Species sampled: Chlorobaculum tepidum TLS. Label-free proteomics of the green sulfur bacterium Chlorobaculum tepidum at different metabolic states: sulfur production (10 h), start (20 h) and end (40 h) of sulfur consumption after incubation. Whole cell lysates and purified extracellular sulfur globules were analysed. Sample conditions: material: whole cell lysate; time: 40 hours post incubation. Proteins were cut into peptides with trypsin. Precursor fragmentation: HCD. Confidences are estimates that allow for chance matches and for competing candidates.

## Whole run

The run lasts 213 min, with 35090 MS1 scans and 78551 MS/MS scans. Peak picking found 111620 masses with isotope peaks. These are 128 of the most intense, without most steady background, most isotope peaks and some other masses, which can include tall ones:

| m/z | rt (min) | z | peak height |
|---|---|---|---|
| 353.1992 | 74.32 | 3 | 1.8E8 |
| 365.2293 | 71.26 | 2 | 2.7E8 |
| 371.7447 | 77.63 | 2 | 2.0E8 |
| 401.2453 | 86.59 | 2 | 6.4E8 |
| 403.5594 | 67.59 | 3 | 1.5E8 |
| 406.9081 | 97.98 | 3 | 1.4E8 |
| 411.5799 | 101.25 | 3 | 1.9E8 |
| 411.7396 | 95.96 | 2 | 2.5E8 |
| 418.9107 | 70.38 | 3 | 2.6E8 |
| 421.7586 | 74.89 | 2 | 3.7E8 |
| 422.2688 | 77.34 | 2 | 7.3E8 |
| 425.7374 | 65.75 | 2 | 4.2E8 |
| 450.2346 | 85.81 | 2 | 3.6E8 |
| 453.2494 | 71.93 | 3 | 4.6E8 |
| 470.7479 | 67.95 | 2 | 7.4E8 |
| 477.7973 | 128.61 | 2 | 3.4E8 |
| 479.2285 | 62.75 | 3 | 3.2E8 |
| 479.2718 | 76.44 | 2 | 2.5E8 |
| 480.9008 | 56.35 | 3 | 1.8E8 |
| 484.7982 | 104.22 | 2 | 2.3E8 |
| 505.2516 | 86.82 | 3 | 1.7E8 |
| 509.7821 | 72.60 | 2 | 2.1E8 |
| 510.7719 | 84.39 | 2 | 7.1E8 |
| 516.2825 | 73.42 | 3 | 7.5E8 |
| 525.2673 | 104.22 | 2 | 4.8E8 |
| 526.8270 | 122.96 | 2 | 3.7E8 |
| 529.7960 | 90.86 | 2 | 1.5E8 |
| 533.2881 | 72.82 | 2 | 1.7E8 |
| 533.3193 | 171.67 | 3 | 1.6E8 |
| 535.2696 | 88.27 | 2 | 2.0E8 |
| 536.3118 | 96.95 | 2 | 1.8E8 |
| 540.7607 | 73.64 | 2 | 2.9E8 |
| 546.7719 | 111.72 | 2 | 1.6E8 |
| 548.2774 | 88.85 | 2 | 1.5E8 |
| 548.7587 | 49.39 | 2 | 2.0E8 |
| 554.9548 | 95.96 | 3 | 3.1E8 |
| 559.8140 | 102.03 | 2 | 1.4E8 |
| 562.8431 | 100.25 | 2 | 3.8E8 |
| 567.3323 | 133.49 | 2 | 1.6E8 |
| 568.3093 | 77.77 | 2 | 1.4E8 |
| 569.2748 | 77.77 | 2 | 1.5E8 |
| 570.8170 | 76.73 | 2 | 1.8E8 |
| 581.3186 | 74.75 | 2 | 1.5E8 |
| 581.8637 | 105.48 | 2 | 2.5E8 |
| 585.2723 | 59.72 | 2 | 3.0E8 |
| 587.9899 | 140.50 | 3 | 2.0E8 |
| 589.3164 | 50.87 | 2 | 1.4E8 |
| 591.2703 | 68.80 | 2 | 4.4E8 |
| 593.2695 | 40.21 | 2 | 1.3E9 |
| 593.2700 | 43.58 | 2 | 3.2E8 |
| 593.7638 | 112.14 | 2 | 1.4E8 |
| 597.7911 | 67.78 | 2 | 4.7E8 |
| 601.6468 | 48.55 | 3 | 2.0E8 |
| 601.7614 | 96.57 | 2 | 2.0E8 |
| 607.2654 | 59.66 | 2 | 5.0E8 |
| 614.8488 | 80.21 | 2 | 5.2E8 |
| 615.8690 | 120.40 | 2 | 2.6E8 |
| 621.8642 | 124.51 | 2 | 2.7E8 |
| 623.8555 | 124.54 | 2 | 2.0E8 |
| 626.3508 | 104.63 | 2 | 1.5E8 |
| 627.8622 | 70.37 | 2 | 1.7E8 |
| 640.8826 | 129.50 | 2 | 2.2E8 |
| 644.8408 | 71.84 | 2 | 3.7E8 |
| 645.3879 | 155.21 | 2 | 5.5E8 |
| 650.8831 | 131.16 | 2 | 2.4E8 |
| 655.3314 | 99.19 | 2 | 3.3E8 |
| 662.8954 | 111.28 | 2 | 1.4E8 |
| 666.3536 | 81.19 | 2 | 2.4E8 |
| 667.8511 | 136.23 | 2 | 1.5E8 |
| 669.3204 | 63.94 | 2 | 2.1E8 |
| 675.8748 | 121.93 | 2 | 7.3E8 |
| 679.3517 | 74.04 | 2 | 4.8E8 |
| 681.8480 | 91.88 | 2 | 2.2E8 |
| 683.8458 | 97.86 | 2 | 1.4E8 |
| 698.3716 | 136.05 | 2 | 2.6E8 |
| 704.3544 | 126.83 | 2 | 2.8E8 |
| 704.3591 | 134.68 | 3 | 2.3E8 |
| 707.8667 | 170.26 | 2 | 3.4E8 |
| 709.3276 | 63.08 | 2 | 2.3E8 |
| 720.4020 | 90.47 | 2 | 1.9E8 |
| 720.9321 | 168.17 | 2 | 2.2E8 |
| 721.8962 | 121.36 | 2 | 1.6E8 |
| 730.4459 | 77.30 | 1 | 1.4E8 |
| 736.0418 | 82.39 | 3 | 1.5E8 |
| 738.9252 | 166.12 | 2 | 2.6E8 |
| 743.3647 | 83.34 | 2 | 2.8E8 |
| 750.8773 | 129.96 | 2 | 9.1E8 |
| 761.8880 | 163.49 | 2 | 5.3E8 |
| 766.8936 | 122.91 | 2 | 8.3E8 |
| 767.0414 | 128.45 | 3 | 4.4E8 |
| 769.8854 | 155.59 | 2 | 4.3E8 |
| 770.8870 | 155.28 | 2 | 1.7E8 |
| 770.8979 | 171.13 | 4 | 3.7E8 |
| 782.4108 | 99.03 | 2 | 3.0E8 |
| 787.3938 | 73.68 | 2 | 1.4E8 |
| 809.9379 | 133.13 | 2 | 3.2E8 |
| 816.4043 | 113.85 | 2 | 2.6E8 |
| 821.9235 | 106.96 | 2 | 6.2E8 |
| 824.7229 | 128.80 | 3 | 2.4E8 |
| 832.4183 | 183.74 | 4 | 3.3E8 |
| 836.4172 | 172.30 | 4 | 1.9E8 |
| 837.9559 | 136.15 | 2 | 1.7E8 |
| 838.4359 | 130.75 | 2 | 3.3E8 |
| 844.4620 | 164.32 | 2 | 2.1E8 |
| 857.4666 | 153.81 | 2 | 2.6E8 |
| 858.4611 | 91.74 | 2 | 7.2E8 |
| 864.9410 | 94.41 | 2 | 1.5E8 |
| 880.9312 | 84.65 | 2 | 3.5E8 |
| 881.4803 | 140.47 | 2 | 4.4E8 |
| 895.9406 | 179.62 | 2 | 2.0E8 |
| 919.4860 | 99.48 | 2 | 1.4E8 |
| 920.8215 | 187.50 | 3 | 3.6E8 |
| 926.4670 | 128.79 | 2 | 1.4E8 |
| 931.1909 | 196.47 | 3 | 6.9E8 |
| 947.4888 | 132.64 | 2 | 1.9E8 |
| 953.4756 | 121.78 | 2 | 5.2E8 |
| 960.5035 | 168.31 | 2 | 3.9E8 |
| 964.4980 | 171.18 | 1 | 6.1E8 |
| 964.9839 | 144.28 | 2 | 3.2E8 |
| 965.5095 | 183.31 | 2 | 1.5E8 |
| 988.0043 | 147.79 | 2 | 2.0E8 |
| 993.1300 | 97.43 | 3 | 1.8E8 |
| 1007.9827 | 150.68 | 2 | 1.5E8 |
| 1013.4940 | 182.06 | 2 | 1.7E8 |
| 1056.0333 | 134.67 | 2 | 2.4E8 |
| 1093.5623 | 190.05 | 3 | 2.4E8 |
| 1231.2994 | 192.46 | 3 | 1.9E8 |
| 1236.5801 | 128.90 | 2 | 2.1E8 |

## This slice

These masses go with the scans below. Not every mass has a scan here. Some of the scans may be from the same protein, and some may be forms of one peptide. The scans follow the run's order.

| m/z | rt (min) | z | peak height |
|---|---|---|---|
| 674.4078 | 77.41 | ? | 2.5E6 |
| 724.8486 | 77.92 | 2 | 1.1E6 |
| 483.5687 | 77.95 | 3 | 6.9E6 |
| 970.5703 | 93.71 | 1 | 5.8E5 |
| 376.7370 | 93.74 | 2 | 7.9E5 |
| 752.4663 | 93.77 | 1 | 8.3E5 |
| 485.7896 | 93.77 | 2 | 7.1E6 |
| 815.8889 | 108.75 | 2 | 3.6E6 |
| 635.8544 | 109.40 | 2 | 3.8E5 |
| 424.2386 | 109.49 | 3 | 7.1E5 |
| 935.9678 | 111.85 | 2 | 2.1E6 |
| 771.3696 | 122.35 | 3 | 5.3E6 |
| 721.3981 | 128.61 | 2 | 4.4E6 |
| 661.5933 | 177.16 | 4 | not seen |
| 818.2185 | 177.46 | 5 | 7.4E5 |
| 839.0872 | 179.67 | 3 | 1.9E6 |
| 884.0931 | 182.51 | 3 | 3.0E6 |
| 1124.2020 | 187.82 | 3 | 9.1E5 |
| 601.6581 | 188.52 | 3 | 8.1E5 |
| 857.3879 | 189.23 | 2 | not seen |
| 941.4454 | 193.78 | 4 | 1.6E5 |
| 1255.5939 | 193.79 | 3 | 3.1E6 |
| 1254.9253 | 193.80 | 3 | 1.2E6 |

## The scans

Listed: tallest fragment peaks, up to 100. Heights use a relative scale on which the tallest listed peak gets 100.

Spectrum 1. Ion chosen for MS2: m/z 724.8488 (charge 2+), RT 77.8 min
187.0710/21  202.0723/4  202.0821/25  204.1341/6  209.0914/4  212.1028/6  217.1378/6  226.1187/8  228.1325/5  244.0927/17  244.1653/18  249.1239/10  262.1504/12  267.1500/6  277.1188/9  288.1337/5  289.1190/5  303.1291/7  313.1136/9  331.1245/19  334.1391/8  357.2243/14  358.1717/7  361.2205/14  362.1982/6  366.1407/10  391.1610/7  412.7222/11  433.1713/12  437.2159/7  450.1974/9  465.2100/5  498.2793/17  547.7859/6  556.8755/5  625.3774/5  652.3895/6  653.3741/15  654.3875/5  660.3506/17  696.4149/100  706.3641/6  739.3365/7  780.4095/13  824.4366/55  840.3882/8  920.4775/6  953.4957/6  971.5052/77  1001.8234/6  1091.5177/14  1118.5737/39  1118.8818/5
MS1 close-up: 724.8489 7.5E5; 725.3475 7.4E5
Peak identities: 187.0710 = internal GE, 202.0821 = b3, 226.1187 = internal PQ, 244.0927 = internal GGE, 249.1239 = internal FT, 262.1504 = y2, 277.1188 = internal EF, 303.1291 = a4, 313.1136 = b4-H2O, 331.1245 = b4, 334.1391 = internal GEF, 361.2205 = y3, 362.1982 = y6++, 391.1610 = internal GGEF, 412.7222 = y7++, 498.2793 = y4, 706.3641 = y6-NH3, 824.4366 = y7, 953.4957 = y8-H2O, 971.5052 = y8, 1118.5737 = y9
Ranking:
- SGGEFFTPQHVSR | 0.99

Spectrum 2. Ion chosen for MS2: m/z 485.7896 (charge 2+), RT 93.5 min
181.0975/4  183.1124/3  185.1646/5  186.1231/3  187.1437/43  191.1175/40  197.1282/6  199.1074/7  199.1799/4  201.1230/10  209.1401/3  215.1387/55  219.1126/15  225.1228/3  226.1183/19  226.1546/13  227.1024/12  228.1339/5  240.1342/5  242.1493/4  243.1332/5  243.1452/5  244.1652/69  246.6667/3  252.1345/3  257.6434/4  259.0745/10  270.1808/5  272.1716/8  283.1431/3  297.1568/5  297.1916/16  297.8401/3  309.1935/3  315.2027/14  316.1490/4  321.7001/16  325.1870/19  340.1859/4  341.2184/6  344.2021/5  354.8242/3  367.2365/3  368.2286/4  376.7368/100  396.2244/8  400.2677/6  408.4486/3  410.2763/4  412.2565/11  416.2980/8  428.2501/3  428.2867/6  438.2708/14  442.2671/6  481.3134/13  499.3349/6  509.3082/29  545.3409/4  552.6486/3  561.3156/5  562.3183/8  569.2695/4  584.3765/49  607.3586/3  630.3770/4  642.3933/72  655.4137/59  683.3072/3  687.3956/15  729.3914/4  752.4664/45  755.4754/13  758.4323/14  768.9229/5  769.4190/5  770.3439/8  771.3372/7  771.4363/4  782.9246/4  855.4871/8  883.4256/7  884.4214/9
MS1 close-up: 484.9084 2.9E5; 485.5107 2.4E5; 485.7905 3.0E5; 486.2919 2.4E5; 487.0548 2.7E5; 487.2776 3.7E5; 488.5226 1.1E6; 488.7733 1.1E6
Peak identities: 191.1175 = a2, 219.1126 = b2, 226.1183 = internal PAG, 226.1546 = y2-H2O, 228.1339 = internal AGV, 240.1342 = internal APA, 244.1652 = y2, 270.1808 = internal GVL, 297.1568 = internal APAG, 297.1916 = y3-H2O, 315.2027 = y3, 325.1870 = internal PAGV, 341.2184 = internal AGVL, 376.7368 = y8++, 410.2763 = y4-H2O, 412.2565 = y9++, 428.2867 = y4, 438.2708 = internal PAGVL, 509.3082 = internal PAGVLA, 584.3765 = y6, 655.4137 = y7, 752.4664 = y8
Ranking:
- FAPAGVLAPK | 0.99
Probably mixed in: TLIPELKR, charge 2, m/z 485.31; its peaks: 215.1387 = b2, 416.2980 = y3, 545.3409 = y4, 642.3933 = y5, 755.4754 = y6

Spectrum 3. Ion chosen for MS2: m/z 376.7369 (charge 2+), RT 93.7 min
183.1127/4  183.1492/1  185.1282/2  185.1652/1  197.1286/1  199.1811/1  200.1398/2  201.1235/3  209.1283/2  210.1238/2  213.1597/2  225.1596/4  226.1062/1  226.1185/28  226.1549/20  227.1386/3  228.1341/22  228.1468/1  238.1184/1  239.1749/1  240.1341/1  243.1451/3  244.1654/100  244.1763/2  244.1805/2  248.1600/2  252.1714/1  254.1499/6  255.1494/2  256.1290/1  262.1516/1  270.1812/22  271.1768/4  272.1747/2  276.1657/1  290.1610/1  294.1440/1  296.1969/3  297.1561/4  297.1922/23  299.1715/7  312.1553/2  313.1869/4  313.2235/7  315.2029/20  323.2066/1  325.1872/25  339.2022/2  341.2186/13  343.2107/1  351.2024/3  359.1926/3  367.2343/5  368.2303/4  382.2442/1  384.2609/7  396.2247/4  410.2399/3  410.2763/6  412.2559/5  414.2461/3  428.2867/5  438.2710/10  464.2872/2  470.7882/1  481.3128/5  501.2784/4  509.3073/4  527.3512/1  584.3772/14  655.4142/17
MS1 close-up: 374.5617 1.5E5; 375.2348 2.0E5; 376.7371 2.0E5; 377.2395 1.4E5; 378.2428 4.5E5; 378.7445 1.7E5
Compared with scan 2, the neutral mass is about 218.11 Da lighter. The two peak together, so the shorter may have broken off the longer in the ion source. Shared peaks include scan 2's y2, y3, y4, y6 and y7.
Peak identities: 185.1282 = internal LA, 185.1652 = internal VL-CO, 213.1597 = internal VL, 226.1185 = b3, 226.1549 = y2-H2O, 227.1386 = y2-NH3, 228.1341 = internal AGV, 244.1654 = y2, 270.1812 = internal GVL, 297.1922 = y3-H2O, 315.2029 = y3, 325.1872 = b4, 341.2186 = internal AGVL, 410.2763 = y4-H2O, 428.2867 = y4, 438.2710 = b5, 481.3128 = a6, 509.3073 = b6, 527.3512 = y5, 584.3772 = y6, 655.4142 = y7
Ranking:
- PAGVLAPK | 0.99

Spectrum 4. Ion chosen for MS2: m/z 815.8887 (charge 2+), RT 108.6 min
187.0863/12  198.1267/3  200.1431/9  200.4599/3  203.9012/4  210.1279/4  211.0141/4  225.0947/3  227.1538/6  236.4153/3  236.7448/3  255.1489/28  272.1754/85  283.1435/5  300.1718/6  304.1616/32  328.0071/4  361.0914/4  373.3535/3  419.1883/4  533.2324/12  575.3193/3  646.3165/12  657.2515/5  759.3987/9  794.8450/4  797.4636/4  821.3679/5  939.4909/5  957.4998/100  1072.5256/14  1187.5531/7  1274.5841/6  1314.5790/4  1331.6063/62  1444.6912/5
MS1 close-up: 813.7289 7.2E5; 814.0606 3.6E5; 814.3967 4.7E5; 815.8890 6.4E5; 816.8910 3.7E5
Peak identities: 272.1754 = a2, 300.1718 = b2, 304.1616 = y2, 419.1883 = y3, 533.2324 = y4, 646.3165 = y5, 759.3987 = y6, 939.4909 = y8-H2O, 957.4998 = y8, 1072.5256 = y9, 1187.5531 = y10, 1274.5841 = y11, 1314.5790 = y12-NH3, 1331.6063 = y12, 1444.6912 = y13
Ranking:
- WIGSDDPTLINDER | 0.99

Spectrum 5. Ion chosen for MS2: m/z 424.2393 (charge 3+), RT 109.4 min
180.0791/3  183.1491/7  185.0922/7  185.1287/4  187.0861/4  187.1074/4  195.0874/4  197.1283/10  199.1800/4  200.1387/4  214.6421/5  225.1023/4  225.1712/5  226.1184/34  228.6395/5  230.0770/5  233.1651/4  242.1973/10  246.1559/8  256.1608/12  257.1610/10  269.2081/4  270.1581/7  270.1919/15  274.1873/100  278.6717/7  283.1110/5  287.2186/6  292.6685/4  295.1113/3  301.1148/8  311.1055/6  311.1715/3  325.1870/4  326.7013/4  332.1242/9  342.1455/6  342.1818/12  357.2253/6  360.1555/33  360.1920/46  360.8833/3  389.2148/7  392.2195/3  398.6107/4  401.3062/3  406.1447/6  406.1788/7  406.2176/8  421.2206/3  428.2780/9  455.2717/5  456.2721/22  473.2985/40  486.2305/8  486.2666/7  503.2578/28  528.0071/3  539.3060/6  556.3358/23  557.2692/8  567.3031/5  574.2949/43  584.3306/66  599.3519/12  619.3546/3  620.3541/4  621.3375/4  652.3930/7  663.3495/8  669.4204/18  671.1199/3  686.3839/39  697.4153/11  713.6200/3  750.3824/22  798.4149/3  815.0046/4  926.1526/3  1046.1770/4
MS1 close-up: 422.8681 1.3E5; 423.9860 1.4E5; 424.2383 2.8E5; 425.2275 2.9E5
Peak identities: 228.6395 = b3++, 242.1973 = a2, 257.1610 = y2-NH3, 270.1919 = b2, 274.1873 = y2, 292.6685 = b4++, 301.1148 = internal AND, 389.2148 = y3, 428.2780 = a3, 456.2721 = b3, 486.2305 = y4-NH3, 503.2578 = y4, 556.3358 = a4, 557.2692 = y5-NH3, 567.3031 = b4-NH3, 574.2949 = y5, 584.3306 = b4, 669.4204 = a5, 697.4153 = b5, 798.4149 = y7-NH3
Ranking:
- RIWQIANDVR | 0.99

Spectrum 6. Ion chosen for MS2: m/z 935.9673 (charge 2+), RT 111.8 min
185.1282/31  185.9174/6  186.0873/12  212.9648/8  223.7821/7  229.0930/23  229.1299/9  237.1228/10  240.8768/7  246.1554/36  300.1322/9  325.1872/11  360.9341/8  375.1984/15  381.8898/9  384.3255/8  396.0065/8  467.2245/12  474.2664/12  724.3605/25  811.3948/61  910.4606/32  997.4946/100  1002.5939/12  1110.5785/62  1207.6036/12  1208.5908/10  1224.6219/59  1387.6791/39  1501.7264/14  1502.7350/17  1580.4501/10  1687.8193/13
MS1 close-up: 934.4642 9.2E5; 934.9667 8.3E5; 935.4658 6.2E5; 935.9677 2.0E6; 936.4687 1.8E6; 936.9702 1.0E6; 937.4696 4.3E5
Peak identities: 185.1282 = b2, 186.0873 = internal AN, 229.0930 = internal NN, 229.1299 = y2-NH3, 246.1554 = y2, 300.1322 = internal ANN, 375.1984 = y3, 467.2245 = b5-NH3, 474.2664 = y4, 724.3605 = y6, 811.3948 = y7, 910.4606 = y8, 997.4946 = y9, 1110.5785 = y10, 1207.6036 = y11-NH3, 1224.6219 = y11, 1387.6791 = y12, 1501.7264 = y13, 1502.7350 = y13 13C
Ranking:
- IAANNYNLSVSSYVEAR | 0.99

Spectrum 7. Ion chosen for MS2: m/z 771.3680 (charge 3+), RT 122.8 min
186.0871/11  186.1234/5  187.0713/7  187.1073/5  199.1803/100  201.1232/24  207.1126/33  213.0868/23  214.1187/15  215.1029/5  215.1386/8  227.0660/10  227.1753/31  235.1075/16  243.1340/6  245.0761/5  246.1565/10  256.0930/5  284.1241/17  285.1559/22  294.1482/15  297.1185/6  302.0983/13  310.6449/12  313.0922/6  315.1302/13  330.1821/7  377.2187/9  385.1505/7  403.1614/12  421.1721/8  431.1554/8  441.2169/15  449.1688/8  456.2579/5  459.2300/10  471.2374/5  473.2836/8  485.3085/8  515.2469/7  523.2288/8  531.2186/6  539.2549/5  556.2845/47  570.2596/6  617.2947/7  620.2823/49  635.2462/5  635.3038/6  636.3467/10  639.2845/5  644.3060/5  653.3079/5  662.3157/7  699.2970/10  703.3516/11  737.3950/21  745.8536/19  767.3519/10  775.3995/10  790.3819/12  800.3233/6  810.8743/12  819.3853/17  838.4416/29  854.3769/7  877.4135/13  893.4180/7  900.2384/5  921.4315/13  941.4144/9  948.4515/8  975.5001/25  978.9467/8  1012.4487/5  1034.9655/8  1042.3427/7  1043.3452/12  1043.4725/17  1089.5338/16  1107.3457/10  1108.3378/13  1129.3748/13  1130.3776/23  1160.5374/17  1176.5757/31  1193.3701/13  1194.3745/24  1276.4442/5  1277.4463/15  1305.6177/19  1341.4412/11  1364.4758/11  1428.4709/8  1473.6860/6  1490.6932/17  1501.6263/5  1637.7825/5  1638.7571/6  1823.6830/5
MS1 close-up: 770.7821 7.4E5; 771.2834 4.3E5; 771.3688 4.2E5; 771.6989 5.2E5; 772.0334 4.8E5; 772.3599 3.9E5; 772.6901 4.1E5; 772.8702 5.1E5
Peak identities: 199.1803 = a2, 227.1753 = b2, 246.1565 = y2, 297.1185 = internal GQE-H2O, 302.0983 = internal EDG, 315.1302 = internal GQE, 449.1688 = internal EDGF, 456.2579 = y4-NH3, 473.2836 = y4, 636.3467 = y5, 644.3060 = y11-H2O++, 653.3079 = y11++, 737.3950 = y6, 745.8536 = y13++, 810.8743 = y14-NH3++, 819.3853 = y14++, 838.4416 = y7, 921.4315 = y16++, 975.5001 = y8, 978.9467 = y17++, 1043.4725 = y18++, 1089.5338 = y9, 1176.5757 = y10, 1305.6177 = y11, 1490.6932 = y13
Ranking:
- LIEDGFFGQESNHTTYNLAR | 0.99
Probably mixed in: FSGEQLIQGEPDASSFPSGGM[Oxidation]R, charge 3, m/z 771.69; its peaks: 235.1075 = b2, 421.1721 = b4, 523.2288 = y5, 620.2823 = y6, 662.3157 = b6, 767.3519 = y7, 775.3995 = b7, 854.3769 = y8, 941.4144 = y9, 1012.4487 = y10

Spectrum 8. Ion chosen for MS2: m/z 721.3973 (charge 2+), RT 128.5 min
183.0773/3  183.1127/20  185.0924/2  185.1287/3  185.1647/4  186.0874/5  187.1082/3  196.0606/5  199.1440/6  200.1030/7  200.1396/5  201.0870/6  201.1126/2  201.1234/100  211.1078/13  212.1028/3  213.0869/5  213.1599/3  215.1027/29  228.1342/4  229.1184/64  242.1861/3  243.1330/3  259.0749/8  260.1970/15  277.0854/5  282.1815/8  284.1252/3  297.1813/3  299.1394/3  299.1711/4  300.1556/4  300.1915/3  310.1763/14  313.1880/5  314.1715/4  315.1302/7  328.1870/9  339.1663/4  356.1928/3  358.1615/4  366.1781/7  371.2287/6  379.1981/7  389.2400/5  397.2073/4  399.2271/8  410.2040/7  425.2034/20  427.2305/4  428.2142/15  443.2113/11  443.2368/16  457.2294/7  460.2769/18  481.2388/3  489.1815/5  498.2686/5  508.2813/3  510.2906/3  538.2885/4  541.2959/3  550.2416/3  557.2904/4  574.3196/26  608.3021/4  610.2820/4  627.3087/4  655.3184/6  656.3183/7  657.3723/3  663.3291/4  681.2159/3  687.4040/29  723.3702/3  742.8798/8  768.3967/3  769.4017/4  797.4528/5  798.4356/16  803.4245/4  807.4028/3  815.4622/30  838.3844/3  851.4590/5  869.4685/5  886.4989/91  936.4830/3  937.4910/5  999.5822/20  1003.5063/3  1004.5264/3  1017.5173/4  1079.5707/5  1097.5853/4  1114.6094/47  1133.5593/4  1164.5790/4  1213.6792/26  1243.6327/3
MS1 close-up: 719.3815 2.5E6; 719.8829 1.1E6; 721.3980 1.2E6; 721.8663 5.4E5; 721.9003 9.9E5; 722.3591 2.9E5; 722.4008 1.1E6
Peak identities: 183.0773 = internal AE-H2O, 185.1287 = internal IA, 186.0874 = internal NA, 187.1082 = internal VD-CO, 199.1440 = internal VV, 200.1030 = internal AQ, 200.1396 = internal LN-CO, 201.0870 = internal AE, 201.1234 = a2, 211.1078 = b2-H2O, 215.1027 = internal VD, 228.1342 = internal LN, 229.1184 = b2, 242.1861 = y2-H2O, 243.1330 = internal EL, 260.1970 = y2, 299.1711 = internal LNA, 300.1556 = internal DIA, 300.1915 = a3, 310.1763 = b3-H2O, 313.1880 = internal IAQ, 314.1715 = internal VVD, 315.1302 = internal NAE, 328.1870 = b3, 356.1928 = internal QLN, 371.2287 = y3-H2O, 389.2400 = y3, 399.2271 = y7-H2O++, 425.2034 = b4-H2O, 427.2305 = internal AQLN, 428.2142 = internal DIAQ, 443.2113 = b4, 460.2769 = y4, 538.2885 = b5-H2O, 557.2904 = y5-NH3, 574.3196 = y5, 687.4040 = y6, 797.4528 = y7-H2O, 798.4356 = y7-NH3, 815.4622 = y7, 851.4590 = b8-NH3, 869.4685 = y8-NH3, 886.4989 = y8, 999.5822 = y9, 1097.5853 = y10-NH3, 1114.6094 = y10, 1213.6792 = y11
Ranking:
- EVVDIAQLNAELK | 0.99

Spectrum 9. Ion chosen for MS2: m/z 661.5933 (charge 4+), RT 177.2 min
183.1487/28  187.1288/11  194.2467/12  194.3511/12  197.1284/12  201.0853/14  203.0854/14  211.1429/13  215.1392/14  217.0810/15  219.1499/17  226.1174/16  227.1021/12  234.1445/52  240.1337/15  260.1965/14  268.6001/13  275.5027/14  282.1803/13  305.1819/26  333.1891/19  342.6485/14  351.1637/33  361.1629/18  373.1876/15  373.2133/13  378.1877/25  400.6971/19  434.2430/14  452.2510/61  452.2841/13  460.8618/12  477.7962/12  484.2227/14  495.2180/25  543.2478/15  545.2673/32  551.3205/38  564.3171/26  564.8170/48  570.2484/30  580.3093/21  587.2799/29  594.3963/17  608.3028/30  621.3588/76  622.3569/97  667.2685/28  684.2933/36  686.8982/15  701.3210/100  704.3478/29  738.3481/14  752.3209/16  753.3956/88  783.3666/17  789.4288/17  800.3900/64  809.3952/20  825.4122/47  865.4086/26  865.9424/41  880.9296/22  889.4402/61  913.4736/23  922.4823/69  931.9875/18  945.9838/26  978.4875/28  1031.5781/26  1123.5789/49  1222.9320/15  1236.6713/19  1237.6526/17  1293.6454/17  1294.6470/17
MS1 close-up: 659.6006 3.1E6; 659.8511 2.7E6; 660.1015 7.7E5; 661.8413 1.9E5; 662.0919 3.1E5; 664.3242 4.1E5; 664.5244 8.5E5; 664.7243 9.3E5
Peak identities: 203.0854 = internal MA, 234.1445 = y2, 240.1337 = b2-H2O, 305.1819 = y3, 342.6485 = b6-NH3++, 351.1637 = b6++, 373.1876 = internal QIM, 400.6971 = b7++, 434.2430 = y4-H2O, 452.2510 = y4, 495.2180 = internal LDEH, 551.3205 = y5, 570.2484 = b5-NH3, 587.2799 = b5, 622.3569 = y6, 684.2933 = b6-NH3, 701.3210 = b6, 704.3478 = b12++, 753.3956 = y7, 783.3666 = b7-NH3, 800.3900 = b7, 809.3952 = y14++, 825.4122 = b14++, 865.9424 = y15++, 880.9296 = b15-NH3++, 889.4402 = b15++, 913.4736 = b8, 922.4823 = y16++, 945.9838 = b16++, 1123.5789 = y10, 1236.6713 = y11
Ranking:
- KETNNNVLLDEHIEQIMAVFASK | 0.99

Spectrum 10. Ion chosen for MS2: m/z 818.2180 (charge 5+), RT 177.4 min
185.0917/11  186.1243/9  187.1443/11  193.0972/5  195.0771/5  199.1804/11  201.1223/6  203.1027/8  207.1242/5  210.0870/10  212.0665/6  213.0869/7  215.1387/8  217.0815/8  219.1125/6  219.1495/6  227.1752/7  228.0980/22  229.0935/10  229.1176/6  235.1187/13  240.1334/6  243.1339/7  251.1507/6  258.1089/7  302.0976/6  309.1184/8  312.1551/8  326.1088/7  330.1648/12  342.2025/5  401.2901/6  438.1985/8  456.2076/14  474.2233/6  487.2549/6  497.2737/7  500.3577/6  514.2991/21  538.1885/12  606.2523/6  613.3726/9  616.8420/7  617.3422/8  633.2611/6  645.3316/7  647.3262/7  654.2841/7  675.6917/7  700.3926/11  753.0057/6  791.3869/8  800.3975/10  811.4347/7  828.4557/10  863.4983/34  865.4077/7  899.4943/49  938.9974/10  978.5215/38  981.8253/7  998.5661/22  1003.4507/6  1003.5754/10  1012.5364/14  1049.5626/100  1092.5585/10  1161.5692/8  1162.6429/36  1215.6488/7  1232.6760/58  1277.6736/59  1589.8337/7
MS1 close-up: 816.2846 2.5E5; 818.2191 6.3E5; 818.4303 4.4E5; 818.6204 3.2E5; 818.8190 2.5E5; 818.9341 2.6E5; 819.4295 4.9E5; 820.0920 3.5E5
Peak identities: 203.1027 = a2, 213.0869 = b2-H2O, 342.2025 = internal LLD, 474.2233 = internal SKEE, 497.2737 = y4-NH3, 514.2991 = y4, 613.3726 = y5, 616.8420 = y11++, 617.3422 = y11++ 13C, 654.2841 = b6-H2O, 700.3926 = y6, 811.4347 = y7-NH3, 828.4557 = y7, 899.4943 = y8, 998.5661 = y9, 1215.6488 = y11-NH3, 1232.6760 = y11, 1589.8337 = y14
Ranking:
- ETNNNVLLDEHIEQIMAVFASKEEVPHVAQSVPLER at M+1 | 0.60

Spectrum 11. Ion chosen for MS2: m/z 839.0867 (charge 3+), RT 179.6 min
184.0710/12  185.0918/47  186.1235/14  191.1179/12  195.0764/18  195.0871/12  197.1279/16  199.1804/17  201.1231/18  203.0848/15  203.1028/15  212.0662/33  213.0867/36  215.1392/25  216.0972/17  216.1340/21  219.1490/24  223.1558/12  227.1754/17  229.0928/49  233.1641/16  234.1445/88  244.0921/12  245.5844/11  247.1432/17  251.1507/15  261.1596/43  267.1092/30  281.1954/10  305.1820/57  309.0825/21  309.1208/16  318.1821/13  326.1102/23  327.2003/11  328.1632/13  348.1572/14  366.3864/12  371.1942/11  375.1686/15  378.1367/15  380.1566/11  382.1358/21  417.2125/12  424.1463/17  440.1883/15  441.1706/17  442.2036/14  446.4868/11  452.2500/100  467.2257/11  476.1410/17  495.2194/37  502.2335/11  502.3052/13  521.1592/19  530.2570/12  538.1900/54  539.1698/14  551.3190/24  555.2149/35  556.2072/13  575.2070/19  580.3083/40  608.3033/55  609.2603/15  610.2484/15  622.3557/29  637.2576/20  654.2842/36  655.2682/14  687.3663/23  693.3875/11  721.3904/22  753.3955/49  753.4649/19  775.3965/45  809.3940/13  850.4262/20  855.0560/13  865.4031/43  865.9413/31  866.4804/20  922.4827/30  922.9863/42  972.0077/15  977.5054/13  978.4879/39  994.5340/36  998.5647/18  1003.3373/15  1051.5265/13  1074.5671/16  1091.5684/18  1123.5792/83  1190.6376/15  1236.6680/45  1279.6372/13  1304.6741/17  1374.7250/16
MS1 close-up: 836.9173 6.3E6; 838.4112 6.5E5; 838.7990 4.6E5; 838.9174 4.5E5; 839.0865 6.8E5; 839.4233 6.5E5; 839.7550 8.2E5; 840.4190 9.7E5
Against scan 9, the neutral mass is about 128.11 Da lighter. Recurring here: scan 9's y5, y6, y7, y10, y11, y14++, y15++ and y16++.
Peak identities: 203.1028 = a2, 213.0867 = b2-H2O, 216.1340 = y2-H2O, 234.1445 = y2, 305.1820 = y3, 318.1821 = internal AVF, 327.2003 = internal NVL, 328.1632 = internal NNV, 371.1942 = internal IEQ, 382.1358 = internal DEH, 441.1706 = b4-H2O, 442.2036 = internal NNNV, 452.2500 = y4, 495.2194 = internal LDEH, 502.2335 = internal EQIM, 551.3190 = y5, 555.2149 = b5-H2O, 622.3557 = y6, 654.2842 = b6-H2O, 655.2682 = b6-NH3, 687.3663 = y12++, 753.3955 = y7, 809.3940 = y14++, 865.9413 = y15++, 866.4804 = y8, 922.4827 = y16++, 922.9863 = y16++ 13C, 977.5054 = y9-NH3, 994.5340 = y9, 1123.5792 = y10, 1236.6680 = y11
Ranking:
- ETNNNVLLDEHIEQIMAVFASK | 0.99

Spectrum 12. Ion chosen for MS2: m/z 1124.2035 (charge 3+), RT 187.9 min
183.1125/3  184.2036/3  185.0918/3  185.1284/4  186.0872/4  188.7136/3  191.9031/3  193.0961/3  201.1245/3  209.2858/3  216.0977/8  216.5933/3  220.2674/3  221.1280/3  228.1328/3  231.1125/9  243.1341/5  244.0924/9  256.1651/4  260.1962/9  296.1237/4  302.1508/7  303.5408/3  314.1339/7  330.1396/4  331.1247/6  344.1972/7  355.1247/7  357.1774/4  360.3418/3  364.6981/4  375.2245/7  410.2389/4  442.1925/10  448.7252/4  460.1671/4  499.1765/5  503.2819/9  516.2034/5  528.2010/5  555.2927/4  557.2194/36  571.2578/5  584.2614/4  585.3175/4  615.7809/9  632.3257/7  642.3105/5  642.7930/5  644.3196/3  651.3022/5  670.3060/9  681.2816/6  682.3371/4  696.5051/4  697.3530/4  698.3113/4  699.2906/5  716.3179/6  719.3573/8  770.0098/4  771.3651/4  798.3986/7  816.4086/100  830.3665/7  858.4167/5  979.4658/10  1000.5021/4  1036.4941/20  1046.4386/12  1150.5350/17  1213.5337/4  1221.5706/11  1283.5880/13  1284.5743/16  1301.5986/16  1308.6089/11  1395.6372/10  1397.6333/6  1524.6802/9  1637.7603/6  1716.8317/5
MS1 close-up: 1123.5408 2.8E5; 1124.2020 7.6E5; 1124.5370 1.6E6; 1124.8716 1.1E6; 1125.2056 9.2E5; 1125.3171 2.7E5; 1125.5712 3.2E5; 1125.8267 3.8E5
Peak identities: 183.1125 = internal SL-H2O, 185.0918 = internal PS, 185.1284 = internal LA, 186.0872 = b2, 201.1245 = internal SL, 216.0977 = internal NT, 228.1328 = internal LN, 243.1341 = internal IE, 244.0924 = internal QD, 256.1651 = internal LAA, 260.1962 = y2, 296.1237 = internal PSE-H2O, 314.1339 = internal PSE, 330.1396 = internal NTN, 331.1247 = internal TND, 357.1774 = internal QDI, 375.2245 = y3, 442.1925 = internal PSEQ, 460.1671 = internal SEQD, 499.1765 = b5-NH3, 503.2819 = y4, 516.2034 = b5, 557.2194 = internal PSEQD, 632.3257 = y5, 670.3060 = internal PSEQDI, 699.2906 = b7-NH3, 716.3179 = b7, 719.3573 = y6, 798.3986 = y7-H2O, 816.4086 = y7, 830.3665 = b8, 979.4658 = y8, 1036.4941 = y9, 1046.4386 = b10, 1150.5350 = y10, 1213.5337 = b12-NH3, 1221.5706 = y11, 1283.5880 = b13-H2O, 1284.5743 = b13-NH3, 1301.5986 = b13, 1308.6089 = y12, 1395.6372 = y13, 1524.6802 = y14, 1637.7603 = y15
Ranking:
- ANTNDSLNTDLAAIFTAIESSANGYPSEQDIK | 0.99

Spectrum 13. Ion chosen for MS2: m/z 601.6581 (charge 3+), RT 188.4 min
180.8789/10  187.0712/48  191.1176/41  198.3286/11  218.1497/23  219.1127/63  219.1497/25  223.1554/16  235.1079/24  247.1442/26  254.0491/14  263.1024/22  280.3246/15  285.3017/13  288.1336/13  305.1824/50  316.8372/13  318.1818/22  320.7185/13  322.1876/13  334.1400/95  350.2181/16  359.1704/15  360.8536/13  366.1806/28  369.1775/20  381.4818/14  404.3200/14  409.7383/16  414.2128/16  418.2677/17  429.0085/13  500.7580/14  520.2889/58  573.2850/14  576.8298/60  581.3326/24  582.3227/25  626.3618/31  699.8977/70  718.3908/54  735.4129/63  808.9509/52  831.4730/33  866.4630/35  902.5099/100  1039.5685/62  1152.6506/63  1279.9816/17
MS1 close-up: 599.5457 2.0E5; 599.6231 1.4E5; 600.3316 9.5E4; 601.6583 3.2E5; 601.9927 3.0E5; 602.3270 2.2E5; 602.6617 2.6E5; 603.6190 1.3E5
Peak identities: 187.0712 = b2, 191.1176 = internal FA-CO, 218.1497 = y2, 219.1127 = internal FA, 219.1497 = internal FV-CO, 235.1079 = internal DF-CO, 247.1442 = internal FV, 263.1024 = internal DF, 305.1824 = y3, 318.1818 = internal AFV, 322.1876 = internal LHA, 334.1400 = b3, 350.2181 = internal VLH, 366.1806 = internal FAF, 414.2128 = internal LHY, 418.2677 = y4, 520.2889 = y9++, 576.8298 = y10++, 581.3326 = y5, 626.3618 = y11++, 699.8977 = y12++, 718.3908 = y6, 735.4129 = y13++, 808.9509 = y14++, 831.4730 = y7, 866.4630 = y15++, 902.5099 = y8, 1039.5685 = y9, 1152.6506 = y10
Ranking:
- ADFAFVLHALHYLSAK | 0.99

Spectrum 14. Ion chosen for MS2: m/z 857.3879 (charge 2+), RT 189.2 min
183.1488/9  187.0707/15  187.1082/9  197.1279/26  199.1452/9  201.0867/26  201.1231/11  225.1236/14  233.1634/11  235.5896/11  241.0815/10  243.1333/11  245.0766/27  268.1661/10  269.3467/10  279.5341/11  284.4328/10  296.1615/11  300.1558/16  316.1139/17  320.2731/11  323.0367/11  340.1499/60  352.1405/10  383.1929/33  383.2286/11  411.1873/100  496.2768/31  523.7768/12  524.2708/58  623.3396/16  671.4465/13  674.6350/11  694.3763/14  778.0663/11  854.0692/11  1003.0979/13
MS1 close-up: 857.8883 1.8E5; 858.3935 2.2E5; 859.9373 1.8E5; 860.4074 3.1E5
Peak identities: 187.0707 = internal DA, 197.1279 = a2, 201.0867 = y2-H2O, 225.1236 = b2, 243.1333 = internal EI, 245.0766 = internal ED, 300.1558 = internal IDA, 316.1139 = y3-H2O, 340.1499 = b3, 383.1929 = a4, 411.1873 = b4, 496.2768 = a5, 524.2708 = b5, 623.3396 = b6, 694.3763 = b7
Ranking:
- [Gln->pyro-Glu]-QIDAIVAEIEGEEDEA | 0.90

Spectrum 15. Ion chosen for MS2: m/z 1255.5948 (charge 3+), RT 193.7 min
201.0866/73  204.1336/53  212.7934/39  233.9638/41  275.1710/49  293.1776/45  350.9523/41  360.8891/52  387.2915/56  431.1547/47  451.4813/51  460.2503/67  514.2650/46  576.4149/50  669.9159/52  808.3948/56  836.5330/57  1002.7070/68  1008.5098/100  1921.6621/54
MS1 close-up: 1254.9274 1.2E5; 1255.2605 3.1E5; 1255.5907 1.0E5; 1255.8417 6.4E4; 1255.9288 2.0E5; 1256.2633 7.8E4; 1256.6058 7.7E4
Peak identities: 204.1336 = y2, 275.1710 = y3, 460.2503 = y5, 514.2650 = y6-NH3, 808.3948 = y8, 1008.5098 = y10
Ranking:
- GVAELDFGPFDDAHIDLFGDAYEFLISNYAANAGK at M+2 | 0.60

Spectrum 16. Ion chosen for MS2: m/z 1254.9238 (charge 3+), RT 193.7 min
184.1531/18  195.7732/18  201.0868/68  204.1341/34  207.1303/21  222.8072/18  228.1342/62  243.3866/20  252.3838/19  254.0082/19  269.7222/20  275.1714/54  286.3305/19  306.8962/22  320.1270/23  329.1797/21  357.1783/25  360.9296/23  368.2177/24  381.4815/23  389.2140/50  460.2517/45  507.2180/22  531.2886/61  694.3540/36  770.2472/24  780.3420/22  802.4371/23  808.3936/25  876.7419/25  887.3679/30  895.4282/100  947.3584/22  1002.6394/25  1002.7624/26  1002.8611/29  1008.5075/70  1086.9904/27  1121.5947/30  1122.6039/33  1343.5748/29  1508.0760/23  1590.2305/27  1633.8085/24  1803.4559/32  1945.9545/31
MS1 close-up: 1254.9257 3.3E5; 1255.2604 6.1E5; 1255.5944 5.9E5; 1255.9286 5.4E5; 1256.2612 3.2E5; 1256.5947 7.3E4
Peak identities: 201.0868 = internal AE, 204.1341 = y2, 228.1342 = b3, 275.1714 = y3, 329.1797 = a4, 357.1783 = b4, 389.2140 = y4, 460.2517 = y5, 531.2886 = y6, 694.3540 = y7, 808.3936 = y8, 895.4282 = y9, 1008.5075 = y10, 1121.5947 = y11, 1122.6039 = y11 13C
Ranking:
- GVAELDFGPFDDAHIDLFGDAYEFLISNYAANAGK | 0.90

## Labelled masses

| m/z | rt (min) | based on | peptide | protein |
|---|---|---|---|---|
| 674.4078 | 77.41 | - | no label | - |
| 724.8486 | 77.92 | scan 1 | SGGEFFTPQHVSR | hsdM-2 |
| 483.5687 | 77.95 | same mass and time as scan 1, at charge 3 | SGGEFFTPQHVSR | hsdM-2 |
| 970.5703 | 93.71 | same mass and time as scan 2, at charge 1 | FAPAGVLAPK | hsdM-2 |
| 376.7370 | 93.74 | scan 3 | PAGVLAPK | hsdM-2 |
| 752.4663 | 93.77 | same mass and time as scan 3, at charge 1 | PAGVLAPK | hsdM-2 |
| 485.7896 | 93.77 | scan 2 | FAPAGVLAPK | hsdM-2 |
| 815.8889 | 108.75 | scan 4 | WIGSDDPTLINDER | hsdM-2 |
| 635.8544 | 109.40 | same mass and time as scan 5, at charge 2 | RIWQIANDVR | hsdM-2 |
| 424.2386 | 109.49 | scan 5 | RIWQIANDVR | hsdM-2 |
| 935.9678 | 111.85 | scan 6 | IAANNYNLSVSSYVEAR | hsdM-2 |
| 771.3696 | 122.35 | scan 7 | LIEDGFFGQESNHTTYNLAR | hsdM-2 |
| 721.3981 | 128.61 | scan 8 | EVVDIAQLNAELK | hsdM-2 |
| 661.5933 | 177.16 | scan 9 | KETNNNVLLDEHIEQIMAVFASK | hsdM-2 |
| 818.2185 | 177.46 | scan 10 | ETNNNVLLDEHIEQIMAVFASKEEVPHVAQSVPLER at M+1 (uncertain) | hsdM-2, if the peptide is right |
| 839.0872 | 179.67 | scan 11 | ETNNNVLLDEHIEQIMAVFASK | hsdM-2 |
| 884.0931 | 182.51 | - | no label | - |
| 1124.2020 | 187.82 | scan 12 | ANTNDSLNTDLAAIFTAIESSANGYPSEQDIK | hsdM-2 |
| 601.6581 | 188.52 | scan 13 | ADFAFVLHALHYLSAK | hsdM-2 |
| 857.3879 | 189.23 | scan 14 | [Gln->pyro-Glu]-QIDAIVAEIEGEEDEA | hsdM-2 |
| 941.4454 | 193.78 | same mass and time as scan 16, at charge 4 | GVAELDFGPFDDAHIDLFGDAYEFLISNYAANAGK | hsdM-2 |
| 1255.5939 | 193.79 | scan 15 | GVAELDFGPFDDAHIDLFGDAYEFLISNYAANAGK at M+2 (uncertain) | hsdM-2, if the peptide is right |
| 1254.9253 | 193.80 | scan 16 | GVAELDFGPFDDAHIDLFGDAYEFLISNYAANAGK | hsdM-2 |

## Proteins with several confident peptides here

- Scans 1, 2, 3, 4, 5, 6, 7, 8, 9, 11, 12, 13, 14 and 16: 14 peptides of site-specific DNA-methyltransferase (adenine-specific) (hsdM-2, Q8KBA8). These scans cover residues 13-22, 97-128, 158-205, 243-262, 307-330, 333-348, 422-444, 459-475, 479-491 and 503-518 of its 518 residues. Scans 10 and 15 may belong here too.